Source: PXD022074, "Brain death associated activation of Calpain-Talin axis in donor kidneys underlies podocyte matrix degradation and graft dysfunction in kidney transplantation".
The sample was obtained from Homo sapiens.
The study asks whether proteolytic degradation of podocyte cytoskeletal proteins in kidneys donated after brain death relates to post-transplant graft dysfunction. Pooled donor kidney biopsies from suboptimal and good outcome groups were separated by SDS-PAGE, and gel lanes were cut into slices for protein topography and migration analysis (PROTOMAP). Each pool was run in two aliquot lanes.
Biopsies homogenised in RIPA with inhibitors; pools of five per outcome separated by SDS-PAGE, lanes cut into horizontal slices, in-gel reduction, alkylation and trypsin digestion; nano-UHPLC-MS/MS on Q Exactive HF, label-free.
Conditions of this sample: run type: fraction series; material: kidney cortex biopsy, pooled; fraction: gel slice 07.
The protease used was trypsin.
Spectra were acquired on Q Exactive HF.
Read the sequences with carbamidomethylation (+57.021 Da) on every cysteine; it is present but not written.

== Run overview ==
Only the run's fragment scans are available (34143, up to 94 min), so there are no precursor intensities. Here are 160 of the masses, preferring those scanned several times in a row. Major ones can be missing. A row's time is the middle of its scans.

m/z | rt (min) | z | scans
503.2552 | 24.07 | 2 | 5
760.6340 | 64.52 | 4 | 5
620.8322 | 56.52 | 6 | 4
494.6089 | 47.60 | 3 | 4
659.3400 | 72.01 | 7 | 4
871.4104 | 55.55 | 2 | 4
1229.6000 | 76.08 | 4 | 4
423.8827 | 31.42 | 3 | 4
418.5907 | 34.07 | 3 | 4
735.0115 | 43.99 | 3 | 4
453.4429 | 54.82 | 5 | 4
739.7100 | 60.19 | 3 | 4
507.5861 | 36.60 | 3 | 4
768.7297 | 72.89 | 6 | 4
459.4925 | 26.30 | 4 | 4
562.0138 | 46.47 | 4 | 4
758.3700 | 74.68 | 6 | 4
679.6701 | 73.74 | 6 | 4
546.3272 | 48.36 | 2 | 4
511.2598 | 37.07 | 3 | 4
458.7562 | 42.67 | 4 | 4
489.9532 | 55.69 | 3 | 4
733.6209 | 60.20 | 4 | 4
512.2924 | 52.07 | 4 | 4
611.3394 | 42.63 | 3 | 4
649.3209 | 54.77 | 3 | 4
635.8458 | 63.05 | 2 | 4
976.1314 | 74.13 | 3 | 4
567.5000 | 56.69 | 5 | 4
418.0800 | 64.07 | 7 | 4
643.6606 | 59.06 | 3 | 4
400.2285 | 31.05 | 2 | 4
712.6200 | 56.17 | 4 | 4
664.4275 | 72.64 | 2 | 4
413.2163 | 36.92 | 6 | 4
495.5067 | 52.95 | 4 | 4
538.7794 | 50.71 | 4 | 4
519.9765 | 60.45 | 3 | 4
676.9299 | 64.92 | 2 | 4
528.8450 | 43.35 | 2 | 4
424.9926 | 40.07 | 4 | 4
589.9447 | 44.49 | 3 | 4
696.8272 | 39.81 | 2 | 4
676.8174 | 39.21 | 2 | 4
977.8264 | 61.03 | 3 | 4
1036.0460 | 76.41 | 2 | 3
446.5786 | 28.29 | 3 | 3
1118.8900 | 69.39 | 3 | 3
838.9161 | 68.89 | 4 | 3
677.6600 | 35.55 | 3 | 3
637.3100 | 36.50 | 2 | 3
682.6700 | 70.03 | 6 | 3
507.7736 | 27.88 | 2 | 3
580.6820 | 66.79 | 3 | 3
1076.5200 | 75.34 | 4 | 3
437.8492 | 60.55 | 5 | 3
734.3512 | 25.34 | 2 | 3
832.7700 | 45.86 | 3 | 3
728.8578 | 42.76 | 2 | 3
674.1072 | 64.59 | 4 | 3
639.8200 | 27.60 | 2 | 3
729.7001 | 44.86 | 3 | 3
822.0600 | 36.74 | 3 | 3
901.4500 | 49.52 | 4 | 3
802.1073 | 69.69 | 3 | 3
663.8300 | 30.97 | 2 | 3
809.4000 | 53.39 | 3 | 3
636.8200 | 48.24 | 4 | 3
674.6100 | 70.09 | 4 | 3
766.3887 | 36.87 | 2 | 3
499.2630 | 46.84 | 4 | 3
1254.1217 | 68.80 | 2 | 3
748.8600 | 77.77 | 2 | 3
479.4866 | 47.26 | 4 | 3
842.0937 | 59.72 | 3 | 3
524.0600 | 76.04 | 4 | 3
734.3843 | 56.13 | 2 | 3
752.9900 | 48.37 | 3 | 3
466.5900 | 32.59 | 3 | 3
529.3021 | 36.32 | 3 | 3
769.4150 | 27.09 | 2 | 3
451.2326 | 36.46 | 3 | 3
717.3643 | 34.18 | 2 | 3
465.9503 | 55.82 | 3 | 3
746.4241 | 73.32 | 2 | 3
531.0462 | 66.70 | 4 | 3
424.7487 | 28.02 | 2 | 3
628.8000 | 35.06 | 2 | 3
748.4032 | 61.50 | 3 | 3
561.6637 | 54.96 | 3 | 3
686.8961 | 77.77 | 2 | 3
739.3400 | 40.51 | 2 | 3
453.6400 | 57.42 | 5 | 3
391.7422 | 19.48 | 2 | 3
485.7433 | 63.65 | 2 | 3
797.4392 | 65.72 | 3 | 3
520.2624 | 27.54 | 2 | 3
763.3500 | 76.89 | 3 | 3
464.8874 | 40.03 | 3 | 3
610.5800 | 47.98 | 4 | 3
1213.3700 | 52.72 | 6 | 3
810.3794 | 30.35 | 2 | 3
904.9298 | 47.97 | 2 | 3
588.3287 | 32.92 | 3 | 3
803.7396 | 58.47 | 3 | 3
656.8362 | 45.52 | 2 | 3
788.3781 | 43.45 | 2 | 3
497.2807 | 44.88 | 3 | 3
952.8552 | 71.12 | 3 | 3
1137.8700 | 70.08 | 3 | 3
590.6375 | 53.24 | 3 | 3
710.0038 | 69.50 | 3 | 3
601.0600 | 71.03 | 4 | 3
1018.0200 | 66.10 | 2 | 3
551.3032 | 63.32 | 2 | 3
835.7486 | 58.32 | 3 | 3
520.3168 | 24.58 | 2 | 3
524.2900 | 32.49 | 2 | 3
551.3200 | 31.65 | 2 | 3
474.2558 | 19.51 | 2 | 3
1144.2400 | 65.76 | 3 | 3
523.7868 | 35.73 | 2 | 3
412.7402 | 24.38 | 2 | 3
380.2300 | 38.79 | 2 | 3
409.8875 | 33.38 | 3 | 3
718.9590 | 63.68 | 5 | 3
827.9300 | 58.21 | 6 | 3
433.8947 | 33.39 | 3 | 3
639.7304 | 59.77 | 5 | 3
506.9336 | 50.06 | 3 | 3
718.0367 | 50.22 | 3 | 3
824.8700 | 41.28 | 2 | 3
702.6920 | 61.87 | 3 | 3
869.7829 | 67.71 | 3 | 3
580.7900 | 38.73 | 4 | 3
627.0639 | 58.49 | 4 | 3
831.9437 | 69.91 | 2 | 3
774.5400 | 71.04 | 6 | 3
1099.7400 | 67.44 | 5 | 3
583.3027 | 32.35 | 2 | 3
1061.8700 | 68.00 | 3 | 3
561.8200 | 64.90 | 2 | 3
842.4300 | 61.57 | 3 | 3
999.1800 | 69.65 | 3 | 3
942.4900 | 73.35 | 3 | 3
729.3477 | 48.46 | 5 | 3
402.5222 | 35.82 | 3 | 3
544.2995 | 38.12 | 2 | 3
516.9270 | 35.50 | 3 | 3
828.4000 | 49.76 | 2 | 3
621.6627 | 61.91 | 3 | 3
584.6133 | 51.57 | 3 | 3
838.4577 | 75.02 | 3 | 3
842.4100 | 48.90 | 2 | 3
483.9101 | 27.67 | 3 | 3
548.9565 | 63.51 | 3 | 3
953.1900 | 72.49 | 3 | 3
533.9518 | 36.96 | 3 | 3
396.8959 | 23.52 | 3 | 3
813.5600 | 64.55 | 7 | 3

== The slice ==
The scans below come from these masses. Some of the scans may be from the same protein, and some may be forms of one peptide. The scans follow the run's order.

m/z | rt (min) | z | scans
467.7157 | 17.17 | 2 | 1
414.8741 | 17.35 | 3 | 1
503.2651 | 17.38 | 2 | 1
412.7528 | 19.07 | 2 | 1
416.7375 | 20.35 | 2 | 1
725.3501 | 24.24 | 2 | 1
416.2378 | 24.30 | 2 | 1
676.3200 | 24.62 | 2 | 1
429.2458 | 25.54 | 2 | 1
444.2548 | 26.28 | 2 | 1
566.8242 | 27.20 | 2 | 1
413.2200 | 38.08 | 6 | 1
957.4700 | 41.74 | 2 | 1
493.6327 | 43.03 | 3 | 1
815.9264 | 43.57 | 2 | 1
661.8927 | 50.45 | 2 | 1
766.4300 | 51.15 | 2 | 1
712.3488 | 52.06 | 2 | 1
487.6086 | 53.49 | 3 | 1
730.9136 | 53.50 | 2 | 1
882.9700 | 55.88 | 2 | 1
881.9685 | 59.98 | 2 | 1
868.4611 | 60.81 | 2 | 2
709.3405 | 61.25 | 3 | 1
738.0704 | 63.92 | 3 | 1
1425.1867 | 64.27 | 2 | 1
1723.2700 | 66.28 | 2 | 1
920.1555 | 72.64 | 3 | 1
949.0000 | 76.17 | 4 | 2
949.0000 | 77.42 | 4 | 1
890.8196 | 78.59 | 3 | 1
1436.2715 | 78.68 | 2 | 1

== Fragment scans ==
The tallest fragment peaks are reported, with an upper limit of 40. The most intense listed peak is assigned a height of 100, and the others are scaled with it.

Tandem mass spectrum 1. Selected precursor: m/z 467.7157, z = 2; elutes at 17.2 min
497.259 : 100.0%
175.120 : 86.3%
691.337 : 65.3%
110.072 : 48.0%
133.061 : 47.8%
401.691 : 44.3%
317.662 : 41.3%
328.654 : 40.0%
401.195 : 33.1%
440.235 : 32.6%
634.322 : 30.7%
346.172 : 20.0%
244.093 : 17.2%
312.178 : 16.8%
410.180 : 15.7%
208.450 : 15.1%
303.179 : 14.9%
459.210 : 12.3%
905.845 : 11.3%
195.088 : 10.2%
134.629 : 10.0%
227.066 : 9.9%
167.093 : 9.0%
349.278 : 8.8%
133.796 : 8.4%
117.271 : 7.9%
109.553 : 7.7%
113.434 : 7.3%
Fragment annotation: 175.120 -> y1 +R | 303.179 -> y2 +Q | 440.235 -> y3 +H | 497.259 -> y4 +G | 634.322 -> y5 +H | 317.662 -> y5(2+) | 691.337 -> y6 +G | 346.172 -> y6(2+) | 244.093 -> b2 +DQ | 401.691 -> y7-NH3(2+) | 227.066 -> b2-NH3 | 459.210 -> p-NH3(2+) | 167.093 -> int(GH-CO) | 195.088 -> int(GH) | 110.072 -> immonium H
Possible identities:
- DQGHGHQR: 99%

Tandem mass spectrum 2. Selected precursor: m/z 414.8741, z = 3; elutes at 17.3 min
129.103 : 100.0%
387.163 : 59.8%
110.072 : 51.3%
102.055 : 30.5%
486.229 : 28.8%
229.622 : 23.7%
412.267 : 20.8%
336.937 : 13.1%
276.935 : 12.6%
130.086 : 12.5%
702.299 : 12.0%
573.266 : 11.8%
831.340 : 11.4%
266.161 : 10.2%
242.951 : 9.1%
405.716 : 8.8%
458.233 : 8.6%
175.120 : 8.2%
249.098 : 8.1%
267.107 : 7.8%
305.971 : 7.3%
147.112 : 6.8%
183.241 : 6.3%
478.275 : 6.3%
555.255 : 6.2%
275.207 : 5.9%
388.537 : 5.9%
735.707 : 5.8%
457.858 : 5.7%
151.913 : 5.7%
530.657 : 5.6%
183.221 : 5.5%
Fragment annotation: 147.112 -> y1 +K | 275.207 -> y2 +K | 412.267 -> y3 +H | 387.163 -> b3 +DRD | 486.229 -> b4 +V | 573.266 -> b5 +S | 702.299 -> b6 +E | 831.340 -> b7 +E | 129.103 -> y1-H2O | 130.086 -> y1-NH3 | 555.255 -> b5-H2O | 458.233 -> a4 | 249.098 -> int(EH-H2O) | 266.161 -> int(HK) | 267.107 -> int(EH) | 102.055 -> immonium E | 110.072 -> immonium H
Possible identities:
- DRDVSEEHKK: 99%

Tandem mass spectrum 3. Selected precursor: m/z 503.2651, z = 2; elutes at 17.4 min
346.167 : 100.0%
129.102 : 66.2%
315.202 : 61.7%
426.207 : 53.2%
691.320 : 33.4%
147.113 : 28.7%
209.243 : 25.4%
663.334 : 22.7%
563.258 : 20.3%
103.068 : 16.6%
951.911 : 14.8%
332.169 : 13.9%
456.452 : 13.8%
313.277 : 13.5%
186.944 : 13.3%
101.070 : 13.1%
Fragment annotation: 147.113 -> y1 +K | 315.202 -> y3 +PA | 426.207 -> b4 | 563.258 -> b5 +H | 691.320 -> b6 +Q | 346.167 -> b6(2+) | 129.102 -> y1-H2O | 663.334 -> a6 | 101.070 -> immonium Q
Possible identities:
- RGPDHQPAK: 98%

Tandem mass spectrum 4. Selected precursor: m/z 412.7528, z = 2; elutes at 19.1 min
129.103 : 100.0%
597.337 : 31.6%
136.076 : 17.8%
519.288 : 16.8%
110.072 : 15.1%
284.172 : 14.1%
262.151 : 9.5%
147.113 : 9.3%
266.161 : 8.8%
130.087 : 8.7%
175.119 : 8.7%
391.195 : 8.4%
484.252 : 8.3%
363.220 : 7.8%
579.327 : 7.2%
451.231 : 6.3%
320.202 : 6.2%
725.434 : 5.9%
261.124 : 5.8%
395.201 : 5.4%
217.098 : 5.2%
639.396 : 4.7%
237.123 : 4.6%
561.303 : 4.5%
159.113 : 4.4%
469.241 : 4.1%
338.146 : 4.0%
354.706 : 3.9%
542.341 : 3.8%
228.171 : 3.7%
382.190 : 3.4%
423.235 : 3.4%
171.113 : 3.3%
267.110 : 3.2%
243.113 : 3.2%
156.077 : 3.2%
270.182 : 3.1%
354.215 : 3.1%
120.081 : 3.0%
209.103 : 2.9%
Fragment annotation: 147.113 -> y1 +K | 284.172 -> y2 +H | 484.252 -> y4 +AE | 597.337 -> y5 +L | 725.434 -> y6 +K | 363.220 -> y6(2+) | 228.171 -> b2 +VK | 129.103 -> y1-H2O | 130.087 -> y1-NH3 | 266.161 -> y2-H2O | 395.201 -> y3-H2O | 579.327 -> y5-H2O | 354.215 -> y6-H2O(2+) | 354.706 -> y6-NH3(2+) | 338.146 -> int(AEH) | 451.231 -> int(LAEH) | 110.072 -> immonium H
Possible identities:
- VKLAEHK: 99%

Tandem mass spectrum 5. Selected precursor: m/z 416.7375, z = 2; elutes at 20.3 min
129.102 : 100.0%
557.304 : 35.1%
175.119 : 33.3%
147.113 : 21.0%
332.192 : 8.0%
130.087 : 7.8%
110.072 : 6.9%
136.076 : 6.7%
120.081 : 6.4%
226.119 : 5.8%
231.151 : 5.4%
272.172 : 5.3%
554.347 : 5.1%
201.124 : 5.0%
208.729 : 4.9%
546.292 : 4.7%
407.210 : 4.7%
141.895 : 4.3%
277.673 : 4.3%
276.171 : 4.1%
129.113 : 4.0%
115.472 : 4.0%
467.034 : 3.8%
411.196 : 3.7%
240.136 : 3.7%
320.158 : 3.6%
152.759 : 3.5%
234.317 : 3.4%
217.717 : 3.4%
Fragment annotation: 147.113 -> y1 +K | 332.192 -> y3 +GQ | 557.304 -> y5 +PQ | 276.171 -> b2 +KF | 129.102 -> y1-H2O | 130.087 -> y1-NH3 | 411.196 -> int(PQGQ) | 120.081 -> immonium F
Possible identities:
- KFPQGQK: 80%

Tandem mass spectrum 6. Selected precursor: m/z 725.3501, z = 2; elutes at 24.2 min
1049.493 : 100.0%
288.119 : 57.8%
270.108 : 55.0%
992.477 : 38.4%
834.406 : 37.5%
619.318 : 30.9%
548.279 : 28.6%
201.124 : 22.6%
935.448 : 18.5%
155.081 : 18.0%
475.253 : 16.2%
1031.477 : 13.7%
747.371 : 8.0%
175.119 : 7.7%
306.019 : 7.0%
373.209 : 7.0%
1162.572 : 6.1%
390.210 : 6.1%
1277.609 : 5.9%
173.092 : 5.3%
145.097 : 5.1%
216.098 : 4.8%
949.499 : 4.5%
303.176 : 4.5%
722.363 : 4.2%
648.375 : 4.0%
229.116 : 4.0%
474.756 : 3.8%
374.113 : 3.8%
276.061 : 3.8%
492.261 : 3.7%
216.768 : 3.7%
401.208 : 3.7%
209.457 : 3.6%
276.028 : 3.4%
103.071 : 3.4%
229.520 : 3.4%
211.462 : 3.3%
Fragment annotation: 175.119 -> y1 +R | 303.176 -> y2 +Q | 390.210 -> y3 +S | 548.279 -> y5 +GT | 619.318 -> y6 +A | 747.371 -> y7 +Q | 834.406 -> y8 +S | 935.448 -> y9 +T | 992.477 -> y10 +G | 1049.493 -> y11 +G | 1162.572 -> y12 +L | 1277.609 -> y13 +D | 173.092 -> b2 +AT | 288.119 -> b3 +D | 401.208 -> b4 +L | 1031.477 -> y11-H2O | 155.081 -> b2-H2O | 270.108 -> b3-H2O | 145.097 -> a2 | 373.209 -> a4 | 201.124 -> int(DL-CO) | 216.098 -> int(SQ) | 229.116 -> int(DL)
Possible identities:
- ATDLGGTSQAGTSQR: 99%

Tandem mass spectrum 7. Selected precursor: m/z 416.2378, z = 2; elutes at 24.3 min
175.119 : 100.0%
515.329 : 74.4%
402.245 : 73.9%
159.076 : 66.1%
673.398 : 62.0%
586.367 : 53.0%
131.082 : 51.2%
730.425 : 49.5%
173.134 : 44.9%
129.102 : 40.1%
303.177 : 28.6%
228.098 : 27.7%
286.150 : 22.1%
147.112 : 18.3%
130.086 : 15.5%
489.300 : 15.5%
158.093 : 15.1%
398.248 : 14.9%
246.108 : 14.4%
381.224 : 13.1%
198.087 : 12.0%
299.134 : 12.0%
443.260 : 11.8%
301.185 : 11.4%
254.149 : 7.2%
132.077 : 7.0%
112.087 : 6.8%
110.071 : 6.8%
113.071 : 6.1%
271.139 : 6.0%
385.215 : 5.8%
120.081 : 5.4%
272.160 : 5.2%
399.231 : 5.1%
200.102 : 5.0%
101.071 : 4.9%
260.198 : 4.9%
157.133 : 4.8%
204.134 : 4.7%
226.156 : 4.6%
Fragment annotation: 175.119 -> y1 +R | 303.177 -> y2 +Q | 402.245 -> y3 +V | 515.329 -> y4 +L | 586.367 -> y5 +A | 673.398 -> y6 +S | 730.425 -> y7 +G | 159.076 -> b2 +TG | 246.108 -> b3 +S | 158.093 -> y1-NH3 | 286.150 -> y2-NH3 | 385.215 -> y3-NH3 | 228.098 -> b3-H2O | 299.134 -> b4-H2O | 131.082 -> a2 | 254.149 -> int(SAL-H2O) | 272.160 -> int(SAL) | 101.071 -> immonium Q | 112.087 -> immonium R-NH3
Possible identities:
- TGSALVQR: 99%

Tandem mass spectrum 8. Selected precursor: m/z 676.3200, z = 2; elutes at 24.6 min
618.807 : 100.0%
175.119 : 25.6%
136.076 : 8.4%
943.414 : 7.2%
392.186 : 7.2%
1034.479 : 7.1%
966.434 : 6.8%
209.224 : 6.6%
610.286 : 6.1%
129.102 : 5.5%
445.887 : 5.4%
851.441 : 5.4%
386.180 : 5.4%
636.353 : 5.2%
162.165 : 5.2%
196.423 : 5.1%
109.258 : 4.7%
Fragment annotation: 175.119 -> y1 +R | 636.353 -> y6 | 851.441 -> y8 +NT | 618.807 -> y11(2+) +NRD | 386.180 -> b3 +DNR | 943.414 -> b9 | 392.186 -> y3-NH3 | 610.286 -> y11-NH3(2+) | 136.076 -> immonium Y
Possible identities:
- DNRDNTAGVYAR: 99%

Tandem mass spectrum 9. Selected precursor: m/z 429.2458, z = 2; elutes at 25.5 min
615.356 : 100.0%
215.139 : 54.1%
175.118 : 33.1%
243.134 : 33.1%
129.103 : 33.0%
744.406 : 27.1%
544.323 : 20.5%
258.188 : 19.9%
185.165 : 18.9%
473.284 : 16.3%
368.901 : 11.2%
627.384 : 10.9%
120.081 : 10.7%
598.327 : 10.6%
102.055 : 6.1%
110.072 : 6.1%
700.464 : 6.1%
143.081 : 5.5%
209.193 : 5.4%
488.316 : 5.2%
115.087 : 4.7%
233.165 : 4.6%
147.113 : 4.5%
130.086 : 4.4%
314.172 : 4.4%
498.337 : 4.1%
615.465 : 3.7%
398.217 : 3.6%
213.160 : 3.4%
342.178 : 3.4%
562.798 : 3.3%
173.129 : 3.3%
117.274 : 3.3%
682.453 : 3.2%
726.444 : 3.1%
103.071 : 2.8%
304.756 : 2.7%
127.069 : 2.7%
Fragment annotation: 175.118 -> y1 +R | 473.284 -> y4 +AQV | 544.323 -> y5 +A | 615.356 -> y6 +A | 744.406 -> y7 +E | 243.134 -> b2 +LE | 314.172 -> b3 +A | 598.327 -> y6-NH3 | 215.139 -> a2 | 115.087 -> int(AA-CO) | 143.081 -> int(AA) | 342.178 -> int(AAAQ) | 102.055 -> immonium E
Possible identities:
- LEAAAQVR: 99%

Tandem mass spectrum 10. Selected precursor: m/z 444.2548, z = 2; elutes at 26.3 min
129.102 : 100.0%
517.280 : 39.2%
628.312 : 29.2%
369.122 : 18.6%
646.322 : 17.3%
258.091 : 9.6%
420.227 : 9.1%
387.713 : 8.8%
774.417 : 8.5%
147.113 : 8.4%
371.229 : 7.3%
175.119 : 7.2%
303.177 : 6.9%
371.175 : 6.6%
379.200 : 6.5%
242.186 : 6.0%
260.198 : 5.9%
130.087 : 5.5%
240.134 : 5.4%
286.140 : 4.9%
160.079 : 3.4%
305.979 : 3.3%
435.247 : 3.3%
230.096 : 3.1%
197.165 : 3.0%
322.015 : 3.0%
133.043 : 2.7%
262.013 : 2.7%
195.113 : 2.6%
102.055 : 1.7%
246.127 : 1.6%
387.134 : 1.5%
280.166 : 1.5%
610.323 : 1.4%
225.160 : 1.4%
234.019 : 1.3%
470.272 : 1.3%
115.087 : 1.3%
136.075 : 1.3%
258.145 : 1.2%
Fragment annotation: 147.113 -> y1 +K | 260.198 -> y2 +L | 420.227 -> y3 +C | 517.280 -> y4 +P | 646.322 -> y5 +E | 774.417 -> y6 +K | 387.713 -> y6(2+) | 242.186 -> b2 +LK | 371.229 -> b3 +E | 628.312 -> b5 +PC | 129.102 -> y1-H2O | 130.087 -> y1-NH3 | 379.200 -> y6-NH3(2+) | 225.160 -> b2-NH3 | 435.247 -> p-H2O(2+) | 230.096 -> int(PC-CO) | 240.134 -> int(KE-H2O) | 258.091 -> int(PC) | 258.145 -> int(KE) | 369.122 -> int(EPC-H2O) | 371.175 -> int(PCL) | 387.134 -> int(EPC) | 102.055 -> immonium E | 133.043 -> immonium C(cam)
Possible identities:
- LKEPCLK: 99%

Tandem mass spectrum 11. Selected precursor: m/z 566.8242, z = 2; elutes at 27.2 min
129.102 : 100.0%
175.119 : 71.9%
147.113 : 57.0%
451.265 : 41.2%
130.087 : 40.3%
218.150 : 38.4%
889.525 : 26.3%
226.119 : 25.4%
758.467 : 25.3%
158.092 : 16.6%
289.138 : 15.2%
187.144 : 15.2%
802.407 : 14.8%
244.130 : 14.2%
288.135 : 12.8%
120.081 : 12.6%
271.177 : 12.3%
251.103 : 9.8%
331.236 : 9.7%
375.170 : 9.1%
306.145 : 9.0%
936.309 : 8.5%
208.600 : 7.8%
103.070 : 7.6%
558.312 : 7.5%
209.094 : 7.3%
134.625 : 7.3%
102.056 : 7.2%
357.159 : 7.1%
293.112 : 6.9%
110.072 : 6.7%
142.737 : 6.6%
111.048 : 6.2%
Fragment annotation: 147.113 -> y1 +K | 218.150 -> y2 +A | 331.236 -> y3 +I | 758.467 -> y7 | 889.525 -> y8 +M | 244.130 -> b2 +DK | 375.170 -> b3 +M | 802.407 -> b7 | 129.102 -> y1-H2O | 130.087 -> y1-NH3 | 226.119 -> b2-H2O | 357.159 -> b3-H2O | 558.312 -> p-NH3(2+)
Possible identities:
- DKMKDAIIAK: 99%

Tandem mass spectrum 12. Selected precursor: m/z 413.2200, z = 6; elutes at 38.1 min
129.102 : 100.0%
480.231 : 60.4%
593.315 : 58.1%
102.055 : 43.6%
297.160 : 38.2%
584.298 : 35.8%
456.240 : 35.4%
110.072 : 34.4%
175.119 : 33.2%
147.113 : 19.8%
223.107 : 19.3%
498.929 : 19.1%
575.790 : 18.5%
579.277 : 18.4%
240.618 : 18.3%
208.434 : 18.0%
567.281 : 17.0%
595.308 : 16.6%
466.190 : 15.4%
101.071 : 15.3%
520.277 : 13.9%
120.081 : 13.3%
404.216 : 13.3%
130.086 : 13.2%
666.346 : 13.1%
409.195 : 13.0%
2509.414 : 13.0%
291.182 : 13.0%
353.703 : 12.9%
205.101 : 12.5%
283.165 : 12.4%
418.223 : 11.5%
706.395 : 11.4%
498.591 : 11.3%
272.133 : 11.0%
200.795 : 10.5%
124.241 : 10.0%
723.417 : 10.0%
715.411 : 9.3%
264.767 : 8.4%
Fragment annotation: 175.119 -> y1 +R | 480.231 -> y4 +SSM | 240.618 -> y4(2+) | 593.315 -> y5 +L | 297.160 -> y5(2+) | 706.395 -> y6 +I | 353.703 -> y6(2+) | 101.071 -> immonium Q | 102.055 -> immonium E | 110.072 -> immonium H | 120.081 -> immonium F
Possible identities:
- HVINSAAAQMEDKKPFILSSMR as its M+1 isotope: 55%

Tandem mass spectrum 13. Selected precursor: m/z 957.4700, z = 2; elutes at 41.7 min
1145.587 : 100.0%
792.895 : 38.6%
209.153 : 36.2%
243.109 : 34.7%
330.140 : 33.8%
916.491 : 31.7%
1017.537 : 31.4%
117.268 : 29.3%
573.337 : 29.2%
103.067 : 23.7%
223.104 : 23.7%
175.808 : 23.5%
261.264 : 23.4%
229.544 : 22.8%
Fragment annotation: 573.337 -> y5 | 916.491 -> y9 | 1017.537 -> y10 +T | 1145.587 -> y12 +GA | 792.895 -> y16(2+) | 243.109 -> b2 +NQ | 330.140 -> b3 +S
Possible identities:
- NQSPVDQGATGASQGLLDR: 90%

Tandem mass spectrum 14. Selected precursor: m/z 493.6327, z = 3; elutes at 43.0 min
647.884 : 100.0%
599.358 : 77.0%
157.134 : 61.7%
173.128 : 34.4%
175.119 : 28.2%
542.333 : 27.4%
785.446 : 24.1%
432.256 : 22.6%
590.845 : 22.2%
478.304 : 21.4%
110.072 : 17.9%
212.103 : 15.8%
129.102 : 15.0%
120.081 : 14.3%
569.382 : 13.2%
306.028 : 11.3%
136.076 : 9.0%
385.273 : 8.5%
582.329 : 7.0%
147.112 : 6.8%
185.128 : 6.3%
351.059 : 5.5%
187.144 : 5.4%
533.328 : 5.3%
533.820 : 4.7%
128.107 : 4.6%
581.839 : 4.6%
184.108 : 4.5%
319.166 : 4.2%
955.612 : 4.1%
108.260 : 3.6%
Fragment annotation: 175.119 -> y1 +R | 385.273 -> y6(2+) | 955.612 -> y8 +GE | 478.304 -> y8(2+) | 542.333 -> y9(2+) +Q | 599.358 -> y10(2+) +N | 647.884 -> y11(2+) +P | 432.256 -> y11(3+) | 185.128 -> b2 +AI | 533.328 -> y9-H2O(2+) | 533.820 -> y9-NH3(2+) | 590.845 -> y10-NH3(2+) | 157.134 -> a2 | 184.108 -> int(PN-CO) | 212.103 -> int(PN)
Possible identities:
- AIPNQGEILVIRR: 99%

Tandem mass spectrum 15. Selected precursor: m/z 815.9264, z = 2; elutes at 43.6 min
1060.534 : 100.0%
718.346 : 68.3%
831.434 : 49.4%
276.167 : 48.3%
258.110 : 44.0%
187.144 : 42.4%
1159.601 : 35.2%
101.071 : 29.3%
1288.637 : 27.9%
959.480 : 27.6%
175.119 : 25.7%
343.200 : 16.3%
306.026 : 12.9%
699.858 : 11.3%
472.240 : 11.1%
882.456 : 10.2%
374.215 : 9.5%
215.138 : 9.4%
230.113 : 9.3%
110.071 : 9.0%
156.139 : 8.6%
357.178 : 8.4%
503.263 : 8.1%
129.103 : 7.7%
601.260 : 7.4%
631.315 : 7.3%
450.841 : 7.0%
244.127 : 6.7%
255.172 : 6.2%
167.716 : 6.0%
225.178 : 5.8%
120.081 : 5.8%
Fragment annotation: 175.119 -> y1 +R | 374.215 -> y3 +AQ | 503.263 -> y4 +E | 631.315 -> y5 +Q | 718.346 -> y6 +S | 831.434 -> y7 +L | 959.480 -> y8 +Q | 1060.534 -> y9 +T | 1159.601 -> y10 +V | 1288.637 -> y11 +E | 215.138 -> b2 +TL | 343.200 -> b3 +Q | 472.240 -> b4 +E | 699.858 -> y12-H2O(2+) | 187.144 -> a2 | 230.113 -> int(TQ) | 258.110 -> int(QE) | 357.178 -> int(QEV) | 101.071 -> immonium Q
Possible identities:
- TLQEVTQLSQEAQR: 99%

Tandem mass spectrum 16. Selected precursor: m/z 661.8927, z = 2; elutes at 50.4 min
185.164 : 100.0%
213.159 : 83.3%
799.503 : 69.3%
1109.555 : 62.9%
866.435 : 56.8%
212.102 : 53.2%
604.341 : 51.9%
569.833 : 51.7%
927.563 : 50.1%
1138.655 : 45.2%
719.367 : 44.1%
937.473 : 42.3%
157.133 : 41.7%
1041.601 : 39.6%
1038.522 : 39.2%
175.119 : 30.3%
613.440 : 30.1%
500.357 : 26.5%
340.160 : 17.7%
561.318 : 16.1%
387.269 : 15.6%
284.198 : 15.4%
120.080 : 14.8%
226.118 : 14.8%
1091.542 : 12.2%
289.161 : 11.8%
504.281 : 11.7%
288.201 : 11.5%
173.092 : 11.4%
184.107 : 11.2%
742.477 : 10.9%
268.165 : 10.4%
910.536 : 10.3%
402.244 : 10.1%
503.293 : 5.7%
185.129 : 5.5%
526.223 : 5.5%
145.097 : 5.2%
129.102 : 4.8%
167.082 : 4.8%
Relative to scan 14, this peptide measures about 156.11 Da lighter. Shared peaks include scan 14's b2 and y1. Moved by the same mass, divided by the ion's charge: that scan's y8 to 799.503 (y7 here), y11(2+) to 569.833 (y10(2+) here).
Fragment annotation: 175.119 -> y1 +R | 288.201 -> y2 +I | 387.269 -> y3 +V | 500.357 -> y4 +L | 613.440 -> y5 +I | 742.477 -> y6 +E | 799.503 -> y7 +G | 927.563 -> y8 +Q | 1041.601 -> y9 +N | 1138.655 -> y10 +P | 569.833 -> y10(2+) | 185.129 -> b2 +AI | 910.536 -> y8-NH3 | 561.318 -> y10-NH3(2+) | 157.133 -> a2 | 340.160 -> int(PNQ) | 526.223 -> int(PNQGE)
Possible identities:
- AIPNQGEILVIR: 99%
Likely co-fragmented peptide: VLATAFDTTLGGR, 2+, precursor 661.36. Ions: 213.159 -> b2 | 284.198 -> b3 | 289.161 -> y3 | 402.244 -> y4 | 503.293 -> y5 | 604.341 -> y6 | 719.367 -> y7 | 866.435 -> y8 | 937.473 -> y9 | 1038.522 -> y10 | 1109.555 -> y11

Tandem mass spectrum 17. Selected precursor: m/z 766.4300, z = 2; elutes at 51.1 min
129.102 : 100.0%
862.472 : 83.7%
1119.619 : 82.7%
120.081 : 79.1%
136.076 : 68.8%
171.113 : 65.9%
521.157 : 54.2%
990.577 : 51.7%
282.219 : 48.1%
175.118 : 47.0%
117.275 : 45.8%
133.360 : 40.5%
Fragment annotation: 175.118 -> y1 +R | 862.472 -> y7 | 990.577 -> y8 +K | 1119.619 -> y9 +E | 171.113 -> b2 +VA | 120.081 -> immonium F
Possible identities:
- VAELEKINAEFLR: 90%

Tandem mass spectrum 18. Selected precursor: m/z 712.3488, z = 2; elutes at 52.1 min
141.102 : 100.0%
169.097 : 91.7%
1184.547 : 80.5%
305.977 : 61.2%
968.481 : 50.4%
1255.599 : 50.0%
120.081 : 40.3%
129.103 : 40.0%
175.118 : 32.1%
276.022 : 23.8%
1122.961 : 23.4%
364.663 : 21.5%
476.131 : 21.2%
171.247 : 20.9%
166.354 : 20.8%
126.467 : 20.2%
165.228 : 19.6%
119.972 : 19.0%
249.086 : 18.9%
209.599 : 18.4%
Fragment annotation: 175.118 -> y1 +R | 968.481 -> y7 | 1184.547 -> y9 +SE | 1255.599 -> y10 +A | 169.097 -> b2 +AP | 141.102 -> a2 | 120.081 -> immonium F
Possible identities:
- APASEEEFQFLR: 80%

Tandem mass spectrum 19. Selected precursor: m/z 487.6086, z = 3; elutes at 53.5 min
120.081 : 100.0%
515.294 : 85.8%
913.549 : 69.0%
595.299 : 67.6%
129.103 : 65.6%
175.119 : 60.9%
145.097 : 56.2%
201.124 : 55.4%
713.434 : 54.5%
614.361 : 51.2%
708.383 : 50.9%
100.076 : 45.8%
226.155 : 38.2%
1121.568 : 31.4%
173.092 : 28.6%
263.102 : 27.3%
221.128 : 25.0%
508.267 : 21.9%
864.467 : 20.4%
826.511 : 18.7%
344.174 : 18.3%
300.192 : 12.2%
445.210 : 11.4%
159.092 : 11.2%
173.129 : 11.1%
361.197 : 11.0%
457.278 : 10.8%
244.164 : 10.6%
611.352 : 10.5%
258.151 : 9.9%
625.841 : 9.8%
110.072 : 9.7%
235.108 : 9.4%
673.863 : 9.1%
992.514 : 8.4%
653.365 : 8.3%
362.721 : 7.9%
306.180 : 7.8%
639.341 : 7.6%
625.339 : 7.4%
Fragment annotation: 175.119 -> y1 +R | 515.294 -> y4 +PKD | 258.151 -> y4(2+) | 614.361 -> y5 +V | 713.434 -> y6 +V | 826.511 -> y7 +L | 913.549 -> y8 +S | 457.278 -> y8(2+) | 173.092 -> b2 +AT | 145.097 -> a2 | 173.129 -> int(IS-CO) | 201.124 -> int(IS) | 226.155 -> int(PK) | 235.108 -> int(FD-CO) | 263.102 -> int(FD) | 300.192 -> int(SLV) | 120.081 -> immonium F
Possible identities:
- ATFDISLVVPKDR: 99%

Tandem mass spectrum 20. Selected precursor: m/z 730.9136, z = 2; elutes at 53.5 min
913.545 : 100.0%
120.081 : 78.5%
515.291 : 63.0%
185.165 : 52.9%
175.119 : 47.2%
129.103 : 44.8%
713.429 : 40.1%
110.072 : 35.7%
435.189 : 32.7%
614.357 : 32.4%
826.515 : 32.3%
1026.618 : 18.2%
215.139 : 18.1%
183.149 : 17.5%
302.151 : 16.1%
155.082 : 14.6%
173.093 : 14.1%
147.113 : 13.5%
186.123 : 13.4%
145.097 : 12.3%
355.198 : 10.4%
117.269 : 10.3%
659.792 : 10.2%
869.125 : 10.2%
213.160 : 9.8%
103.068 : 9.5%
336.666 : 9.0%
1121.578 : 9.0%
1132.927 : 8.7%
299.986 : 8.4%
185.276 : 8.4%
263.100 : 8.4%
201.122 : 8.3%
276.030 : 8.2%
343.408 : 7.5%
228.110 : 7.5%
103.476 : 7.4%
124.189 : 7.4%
Same neutral mass as scan 19, at another charge and at about the same time. Recurring here: that scan's b2, y1, y4, y5, y6, y7 and y8.
Fragment annotation: 175.119 -> y1 +R | 515.291 -> y4 +PKD | 614.357 -> y5 +V | 713.429 -> y6 +V | 826.515 -> y7 +L | 913.545 -> y8 +S | 1026.618 -> y9 +I | 173.093 -> b2 +AT | 435.189 -> b4 +FD | 155.082 -> b2-H2O | 302.151 -> b3-H2O | 145.097 -> a2 | 185.165 -> int(LV-CO) | 201.122 -> int(IS) | 213.160 -> int(LV) | 263.100 -> int(FD) | 120.081 -> immonium F
Possible identities:
- ATFDISLVVPKDR: 90%

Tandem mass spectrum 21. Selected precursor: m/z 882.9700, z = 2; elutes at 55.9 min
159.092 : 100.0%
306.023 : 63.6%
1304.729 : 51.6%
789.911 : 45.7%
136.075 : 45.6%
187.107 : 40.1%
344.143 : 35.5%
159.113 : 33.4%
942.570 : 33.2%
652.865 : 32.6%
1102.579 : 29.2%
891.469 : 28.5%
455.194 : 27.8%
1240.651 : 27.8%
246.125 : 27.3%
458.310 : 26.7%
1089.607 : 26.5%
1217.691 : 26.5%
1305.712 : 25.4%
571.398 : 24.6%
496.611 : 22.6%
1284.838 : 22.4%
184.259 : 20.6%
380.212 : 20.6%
Fragment annotation: 458.310 -> y4 | 571.398 -> y5 +I | 942.570 -> y8 +NKE | 1217.691 -> y10 +QF | 1304.729 -> y11 +S | 652.865 -> y11(2+) | 187.107 -> b2 +SV | 159.113 -> a2 | 159.092 -> immonium W
Possible identities:
- SVSWSQFNKEILLGR as its M+1 isotope: 85%

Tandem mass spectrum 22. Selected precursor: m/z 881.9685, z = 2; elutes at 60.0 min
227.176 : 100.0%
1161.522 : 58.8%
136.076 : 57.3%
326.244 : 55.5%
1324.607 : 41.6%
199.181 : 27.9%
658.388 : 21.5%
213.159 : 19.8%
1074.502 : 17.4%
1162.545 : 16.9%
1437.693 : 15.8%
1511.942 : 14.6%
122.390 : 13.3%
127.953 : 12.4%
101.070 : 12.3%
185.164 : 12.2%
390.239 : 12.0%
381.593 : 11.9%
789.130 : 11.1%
Fragment annotation: 658.388 -> y5 | 1074.502 -> y9 | 1161.522 -> y10 +S | 1324.607 -> y11 +Y | 1437.693 -> y12 +L | 227.176 -> b2 +LL | 326.244 -> b3 +V | 199.181 -> a2 | 185.164 -> int(LV-CO) | 213.159 -> int(LV) | 101.070 -> immonium Q | 136.076 -> immonium Y
Possible identities:
- LLVLYSGEDDELLQR: 90%

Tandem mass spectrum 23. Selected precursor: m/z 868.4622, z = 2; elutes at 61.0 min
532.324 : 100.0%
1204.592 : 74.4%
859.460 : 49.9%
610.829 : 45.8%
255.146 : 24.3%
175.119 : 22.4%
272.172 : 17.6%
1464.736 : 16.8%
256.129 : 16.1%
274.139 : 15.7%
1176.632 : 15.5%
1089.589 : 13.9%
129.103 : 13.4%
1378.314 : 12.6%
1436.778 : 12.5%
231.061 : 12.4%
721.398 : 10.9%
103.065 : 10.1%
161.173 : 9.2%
Fragment annotation: 175.119 -> y1 +R | 272.172 -> y2 +P | 532.324 -> y4 +FL | 610.829 -> y10(2+) | 274.139 -> b3 +SSV | 1204.592 -> b11 | 1464.736 -> b13 +FL | 255.146 -> y2-NH3 | 256.129 -> b3-H2O | 859.460 -> p-H2O(2+)
Possible identities:
- SSVLENFVGRDFLPR: 90%

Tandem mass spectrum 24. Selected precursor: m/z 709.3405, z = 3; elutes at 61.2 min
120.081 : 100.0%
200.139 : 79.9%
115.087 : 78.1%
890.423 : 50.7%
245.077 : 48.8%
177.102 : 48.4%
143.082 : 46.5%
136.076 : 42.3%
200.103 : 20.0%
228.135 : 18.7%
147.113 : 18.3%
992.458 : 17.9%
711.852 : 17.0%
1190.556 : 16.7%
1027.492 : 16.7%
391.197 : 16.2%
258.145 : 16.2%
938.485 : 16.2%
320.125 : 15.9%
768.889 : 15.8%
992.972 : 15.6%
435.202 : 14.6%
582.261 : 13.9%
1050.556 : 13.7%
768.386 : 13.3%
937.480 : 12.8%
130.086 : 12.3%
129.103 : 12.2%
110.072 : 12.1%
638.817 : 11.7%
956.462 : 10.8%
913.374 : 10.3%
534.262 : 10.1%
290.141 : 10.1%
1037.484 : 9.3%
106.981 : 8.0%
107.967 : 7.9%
Fragment annotation: 147.113 -> y1 +K | 937.480 -> y7 | 1050.556 -> y8 +L | 711.852 -> y11(2+) +EQD | 768.386 -> y12(2+) +I | 890.423 -> y14(2+) +DE | 992.458 -> y16(2+) +GF | 143.082 -> b2 +AA | 200.103 -> b3 +G | 129.103 -> y1-H2O | 130.086 -> y1-NH3 | 258.145 -> y2-H2O | 534.262 -> y4-H2O | 638.817 -> y10-NH3(2+) | 115.087 -> a2 | 245.077 -> int(DE) | 320.125 -> int(GFD) | 120.081 -> immonium F | 768.889 -> y12(2+)+i
Possible identities:
- AAGFDEIEQDLTQRFEEK: 90%

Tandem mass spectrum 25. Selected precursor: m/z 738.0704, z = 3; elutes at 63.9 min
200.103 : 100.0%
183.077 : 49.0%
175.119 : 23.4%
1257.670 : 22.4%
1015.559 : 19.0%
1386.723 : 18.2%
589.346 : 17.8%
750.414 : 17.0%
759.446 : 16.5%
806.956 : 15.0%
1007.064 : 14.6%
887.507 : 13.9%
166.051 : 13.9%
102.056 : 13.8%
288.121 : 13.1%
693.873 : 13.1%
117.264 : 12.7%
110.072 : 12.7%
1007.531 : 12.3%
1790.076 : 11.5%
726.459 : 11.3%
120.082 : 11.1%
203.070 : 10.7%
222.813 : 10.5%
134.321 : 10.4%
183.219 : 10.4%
Fragment annotation: 175.119 -> y1 +R | 589.346 -> y5 | 759.446 -> y7 +GL | 887.507 -> y8 +Q | 1015.559 -> y9 +Q | 1257.670 -> y11 +EL | 1386.723 -> y12 +E | 693.873 -> y12(2+) | 750.414 -> y13(2+) +L | 806.956 -> y14(2+) +L | 1007.064 -> y18(2+) | 200.103 -> b2 +AQ | 183.077 -> b2-NH3 | 288.121 -> int(ASE) | 102.056 -> immonium E
Possible identities:
- AQASEILLEELQQGLSQAKR: 99%

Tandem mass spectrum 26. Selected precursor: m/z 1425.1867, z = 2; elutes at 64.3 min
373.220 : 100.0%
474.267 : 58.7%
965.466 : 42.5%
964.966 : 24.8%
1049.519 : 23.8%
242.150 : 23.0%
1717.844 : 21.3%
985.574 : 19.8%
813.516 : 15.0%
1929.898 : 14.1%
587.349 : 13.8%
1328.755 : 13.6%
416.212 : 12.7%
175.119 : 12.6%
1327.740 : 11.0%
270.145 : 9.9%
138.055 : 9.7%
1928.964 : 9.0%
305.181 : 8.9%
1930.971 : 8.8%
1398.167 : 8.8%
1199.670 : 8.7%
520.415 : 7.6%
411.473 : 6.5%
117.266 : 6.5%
Fragment annotation: 175.119 -> y1 +R | 373.220 -> y3 +PT | 474.267 -> y4 +T | 587.349 -> y5 +L | 813.516 -> y7 +LL | 985.574 -> y9 +GD | 1327.740 -> y12 +QTL | 1928.964 -> y18 | 964.966 -> y18(2+) | 416.212 -> b4 | 270.145 -> b3-H2O | 242.150 -> int(LQ) | 965.466 -> y18(2+)+i | 1328.755 -> y12+i
Possible identities:
- SSLQYSSPAPDGCGDQTLGDLLLTPTR: 90%

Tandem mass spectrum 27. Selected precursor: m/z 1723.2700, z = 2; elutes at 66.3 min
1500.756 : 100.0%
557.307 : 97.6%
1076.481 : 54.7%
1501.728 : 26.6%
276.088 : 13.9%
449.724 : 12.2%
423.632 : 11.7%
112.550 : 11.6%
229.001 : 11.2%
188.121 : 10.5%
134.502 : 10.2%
Fragment annotation: 557.307 -> y5 | 1076.481 -> y10 | 1500.756 -> y14
Possible identities:
- FCAGGSYVGEDCPQWMVPITISTSEDPNQAK as its M+1 isotope: 60%

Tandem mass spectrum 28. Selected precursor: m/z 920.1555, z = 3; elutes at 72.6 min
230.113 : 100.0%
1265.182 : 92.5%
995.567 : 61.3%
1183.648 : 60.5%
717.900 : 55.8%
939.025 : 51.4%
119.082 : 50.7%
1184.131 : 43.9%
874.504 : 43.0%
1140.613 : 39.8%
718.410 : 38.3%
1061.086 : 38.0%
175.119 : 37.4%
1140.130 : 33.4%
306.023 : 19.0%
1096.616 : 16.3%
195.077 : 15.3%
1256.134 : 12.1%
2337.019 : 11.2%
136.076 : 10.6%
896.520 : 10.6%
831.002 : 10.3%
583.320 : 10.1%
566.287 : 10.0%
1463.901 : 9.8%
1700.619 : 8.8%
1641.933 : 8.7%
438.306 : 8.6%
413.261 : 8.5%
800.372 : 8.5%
Fragment annotation: 175.119 -> y1 +R | 583.320 -> y5 | 896.520 -> y8 +LSL | 717.900 -> y13(2+) | 831.002 -> y15(2+) +LL | 874.504 -> y16(2+) +S | 939.025 -> y17(2+) +E | 995.567 -> y18(2+) +L | 1061.086 -> y19(2+) +M | 1096.616 -> y20(2+) +A | 1140.130 -> y21(2+) +S | 1183.648 -> y22(2+) +S | 1265.182 -> y23(2+) +Y | 230.113 -> b2 +TQ | 566.287 -> y5-NH3 | 136.076 -> immonium Y
Possible identities:
- TQYSSAMLESLLPGIRDLSLPPVDR: 99%

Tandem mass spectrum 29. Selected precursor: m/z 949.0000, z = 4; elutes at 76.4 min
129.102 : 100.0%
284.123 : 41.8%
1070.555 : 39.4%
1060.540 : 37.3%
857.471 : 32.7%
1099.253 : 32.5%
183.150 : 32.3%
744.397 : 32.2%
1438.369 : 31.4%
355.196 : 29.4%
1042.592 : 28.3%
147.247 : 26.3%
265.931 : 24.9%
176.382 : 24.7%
Fragment annotation: 744.397 -> y7 | 857.471 -> y8 +L | 1042.592 -> y10 +GK | 1060.540 -> y19(2+) | 1099.253 -> y29(3+) | 1070.555 -> b10 | 183.150 -> a2 | 284.123 -> int(PAD)
Possible identities:
- LPADVSPINYSLCLKPDLLDFTFEGKLEAAAQVR as its M+2 isotope: 50%
- LPADVSPIN[+0.9840]YSLCLKPDLLDFTFEGKLEAAAQVR as its M+1 isotope: 10%
Either deamidation, or the instrument picked a heavier isotope.

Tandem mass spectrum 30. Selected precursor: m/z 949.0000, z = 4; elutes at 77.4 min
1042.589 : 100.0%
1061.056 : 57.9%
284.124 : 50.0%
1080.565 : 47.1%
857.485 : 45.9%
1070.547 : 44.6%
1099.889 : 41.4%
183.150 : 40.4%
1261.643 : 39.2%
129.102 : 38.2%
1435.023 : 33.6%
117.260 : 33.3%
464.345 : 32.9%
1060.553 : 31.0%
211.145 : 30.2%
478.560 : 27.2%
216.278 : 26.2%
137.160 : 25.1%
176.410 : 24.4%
Fragment annotation: 857.485 -> y8 | 1042.589 -> y10 +GK | 1060.553 -> y19(2+) | 211.145 -> b2 +LP | 1070.547 -> b10 | 183.150 -> a2 | 284.124 -> int(PAD) | 1061.056 -> y19(2+)+i
Possible identities:
- LPADVSPINYSLCLKPDLLDFTFEGKLEAAAQVR as its M+2 isotope: 50%
- LPADVSPIN[+0.9840]YSLCLKPDLLDFTFEGKLEAAAQVR as its M+1 isotope: 10%
Either deamidation, or the instrument picked a heavier isotope.

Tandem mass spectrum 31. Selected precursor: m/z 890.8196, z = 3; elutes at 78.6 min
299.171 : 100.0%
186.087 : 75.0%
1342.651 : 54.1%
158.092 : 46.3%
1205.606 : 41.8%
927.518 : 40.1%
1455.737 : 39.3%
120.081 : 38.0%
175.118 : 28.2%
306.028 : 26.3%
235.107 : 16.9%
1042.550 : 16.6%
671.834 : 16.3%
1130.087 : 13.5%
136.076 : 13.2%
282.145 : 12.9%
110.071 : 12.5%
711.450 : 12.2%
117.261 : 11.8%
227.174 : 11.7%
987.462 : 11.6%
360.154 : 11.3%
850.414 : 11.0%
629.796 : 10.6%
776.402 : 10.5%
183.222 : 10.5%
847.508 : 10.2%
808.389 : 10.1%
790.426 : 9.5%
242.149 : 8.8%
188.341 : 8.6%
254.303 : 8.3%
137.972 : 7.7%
Fragment annotation: 175.118 -> y1 +R | 711.450 -> y6 | 927.518 -> y8 +SE | 1042.550 -> y9 +D | 1205.606 -> y10 +Y | 1342.651 -> y11 +H | 671.834 -> y11(2+) | 1455.737 -> y12 +I | 1130.087 -> y19(2+) | 186.087 -> b2 +NA | 299.171 -> b3 +I | 776.402 -> y13-NH3(2+) | 282.145 -> b3-NH3 | 158.092 -> a2 | 227.174 -> int(IL) | 110.071 -> immonium H | 120.081 -> immonium F | 136.076 -> immonium Y
Possible identities:
- NAILFETISLIIHYDSEPNLLVR: 90%

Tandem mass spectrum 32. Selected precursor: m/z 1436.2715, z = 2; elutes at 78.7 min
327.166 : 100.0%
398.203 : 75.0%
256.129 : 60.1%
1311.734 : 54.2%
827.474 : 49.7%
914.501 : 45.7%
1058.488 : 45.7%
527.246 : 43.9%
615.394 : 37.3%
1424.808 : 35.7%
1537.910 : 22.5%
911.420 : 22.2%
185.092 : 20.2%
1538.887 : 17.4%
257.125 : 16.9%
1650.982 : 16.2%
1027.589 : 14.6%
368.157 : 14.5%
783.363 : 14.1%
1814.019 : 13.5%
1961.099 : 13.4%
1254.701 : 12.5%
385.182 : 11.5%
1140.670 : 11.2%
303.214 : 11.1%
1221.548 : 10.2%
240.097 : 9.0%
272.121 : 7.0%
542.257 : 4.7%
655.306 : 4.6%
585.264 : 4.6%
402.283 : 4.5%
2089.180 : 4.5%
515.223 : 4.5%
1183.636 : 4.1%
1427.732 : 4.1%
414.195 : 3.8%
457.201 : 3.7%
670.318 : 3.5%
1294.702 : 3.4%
Fragment annotation: 303.214 -> y2 +RK | 402.283 -> y3 +V | 615.394 -> y5 +NV | 827.474 -> y7 +PD | 914.501 -> y8 +S | 1027.589 -> y9 +L | 1140.670 -> y10 +L | 1254.701 -> y11 +N | 1311.734 -> y12 +G | 1424.808 -> y13 +L | 1537.910 -> y14 +L | 1650.982 -> y15 +L | 1961.099 -> y17 +FY | 2089.180 -> y18 +Q | 185.092 -> b2 +[+42.0106]-AA | 256.129 -> b3 +A | 327.166 -> b4 +A | 398.203 -> b5 +A | 527.246 -> b6 +E | 655.306 -> b7 +Q | 783.363 -> b8 +Q | 911.420 -> b9 +Q | 1058.488 -> b10 +F | 1221.548 -> b11 +Y | 1294.702 -> y12-NH3 | 257.125 -> int(QQ) | 272.121 -> int(AAE) | 385.182 -> int(QQQ) | 457.201 -> int(AEQQ)
Possible identities:
- [+42.0106]-AAAAAEQQQFYLLLGNLLSPDNVVRK: 99%

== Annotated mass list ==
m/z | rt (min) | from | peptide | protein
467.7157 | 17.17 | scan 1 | DQGHGHQR | KNG1
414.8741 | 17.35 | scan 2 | DRDVSEEHKK | NAA25
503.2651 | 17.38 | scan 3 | RGPDHQPAK | ZC3HAV1
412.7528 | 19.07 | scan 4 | VKLAEHK | GART
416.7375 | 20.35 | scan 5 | KFPQGQK (uncertain) | RIGI, if the peptide is right
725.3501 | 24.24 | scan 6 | ATDLGGTSQAGTSQR | ZC3HAV1
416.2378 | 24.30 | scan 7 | TGSALVQR | PML
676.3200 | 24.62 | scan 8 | DNRDNTAGVYAR | CDH11
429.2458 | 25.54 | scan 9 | LEAAAQVR | NPEPPS (or a close relative)
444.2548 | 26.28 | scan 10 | LKEPCLK | DNM2
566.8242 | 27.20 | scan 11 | DKMKDAIIAK | PDCD6IP
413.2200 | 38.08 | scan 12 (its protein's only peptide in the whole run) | HVINSAAAQMEDKKPFILSSMR as its M+1 isotope (uncertain) | MROH1, if the peptide is right (rests on one peptide)
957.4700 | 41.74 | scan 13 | NQSPVDQGATGASQGLLDR | SDC1
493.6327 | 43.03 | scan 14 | AIPNQGEILVIRR | DNM2
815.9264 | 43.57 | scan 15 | TLQEVTQLSQEAQR | HADHA
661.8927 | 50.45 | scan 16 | AIPNQGEILVIR | DNM2
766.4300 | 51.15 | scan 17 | VAELEKINAEFLR | RABEP1
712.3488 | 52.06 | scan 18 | APASEEEFQFLR (uncertain) | PML, if the peptide is right
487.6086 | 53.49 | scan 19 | ATFDISLVVPKDR | NPEPPS (or a close relative)
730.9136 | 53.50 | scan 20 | ATFDISLVVPKDR | NPEPPS (or a close relative)
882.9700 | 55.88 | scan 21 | SVSWSQFNKEILLGR as its M+1 isotope | STAT6
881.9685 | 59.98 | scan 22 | LLVLYSGEDDELLQR | UNC45A
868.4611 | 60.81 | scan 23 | SSVLENFVGRDFLPR | DNM2 (or a close relative)
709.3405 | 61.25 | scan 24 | AAGFDEIEQDLTQRFEEK | RIGI
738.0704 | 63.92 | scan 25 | AQASEILLEELQQGLSQAKR | RABEP1
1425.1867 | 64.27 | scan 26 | SSLQYSSPAPDGCGDQTLGDLLLTPTR | GART
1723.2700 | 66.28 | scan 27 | FCAGGSYVGEDCPQWMVPITISTSEDPNQAK as its M+1 isotope (uncertain) | NPEPPS, if the peptide is right
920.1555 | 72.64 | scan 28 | TQYSSAMLESLLPGIRDLSLPPVDR | NPEPPS
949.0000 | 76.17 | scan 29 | LPADVSPINYSLCLKPDLLDFTFEGKLEAAAQVR as its M+2 isotope (only a guess) | NPEPPS, if the peptide is right
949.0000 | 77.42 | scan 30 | LPADVSPINYSLCLKPDLLDFTFEGKLEAAAQVR as its M+2 isotope (uncertain) | NPEPPS, if the peptide is right
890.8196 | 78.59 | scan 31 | NAILFETISLIIHYDSEPNLLVR | AP2A1
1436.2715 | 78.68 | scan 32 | [+42.0106]-AAAAAEQQQFYLLLGNLLSPDNVVRK | IPO5

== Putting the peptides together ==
- Scans 3 and 6: 2 peptides of Zinc finger CCCH-type antiviral protein 1 (ZC3HAV1, Q7Z2W4). These scans cover residues 315-329 and 696-704 of its 902 residues.
- Scans 4 and 26: 2 peptides of Trifunctional purine biosynthetic protein adenosine-3 (GART, P22102). These scans cover residues 634-660 and 976-982 of its 1010 residues.
- Scans 9, 19, 20 and 28: 3 peptides of Puromycin-sensitive aminopeptidase (NPEPPS, P55786). These scans cover residues 80-87, 198-210 and 591-615 of its 919 residues. 2 of the peptides could also come from a close relative. Scans 27, 29 and 30 may belong here too.
- Scans 10, 14, 16 and 23: 4 peptides of Dynamin-2 (DNM2, P50570). These scans cover residues 45-59, 420-426 and 511-523 of its 870 residues. 1 of the peptides could also come from a close relative.
- Scans 17 and 25: 2 peptides of Rab GTPase-binding effector protein 1 (RABEP1, Q15276). These scans cover residues 18-30 and 603-622 of its 862 residues.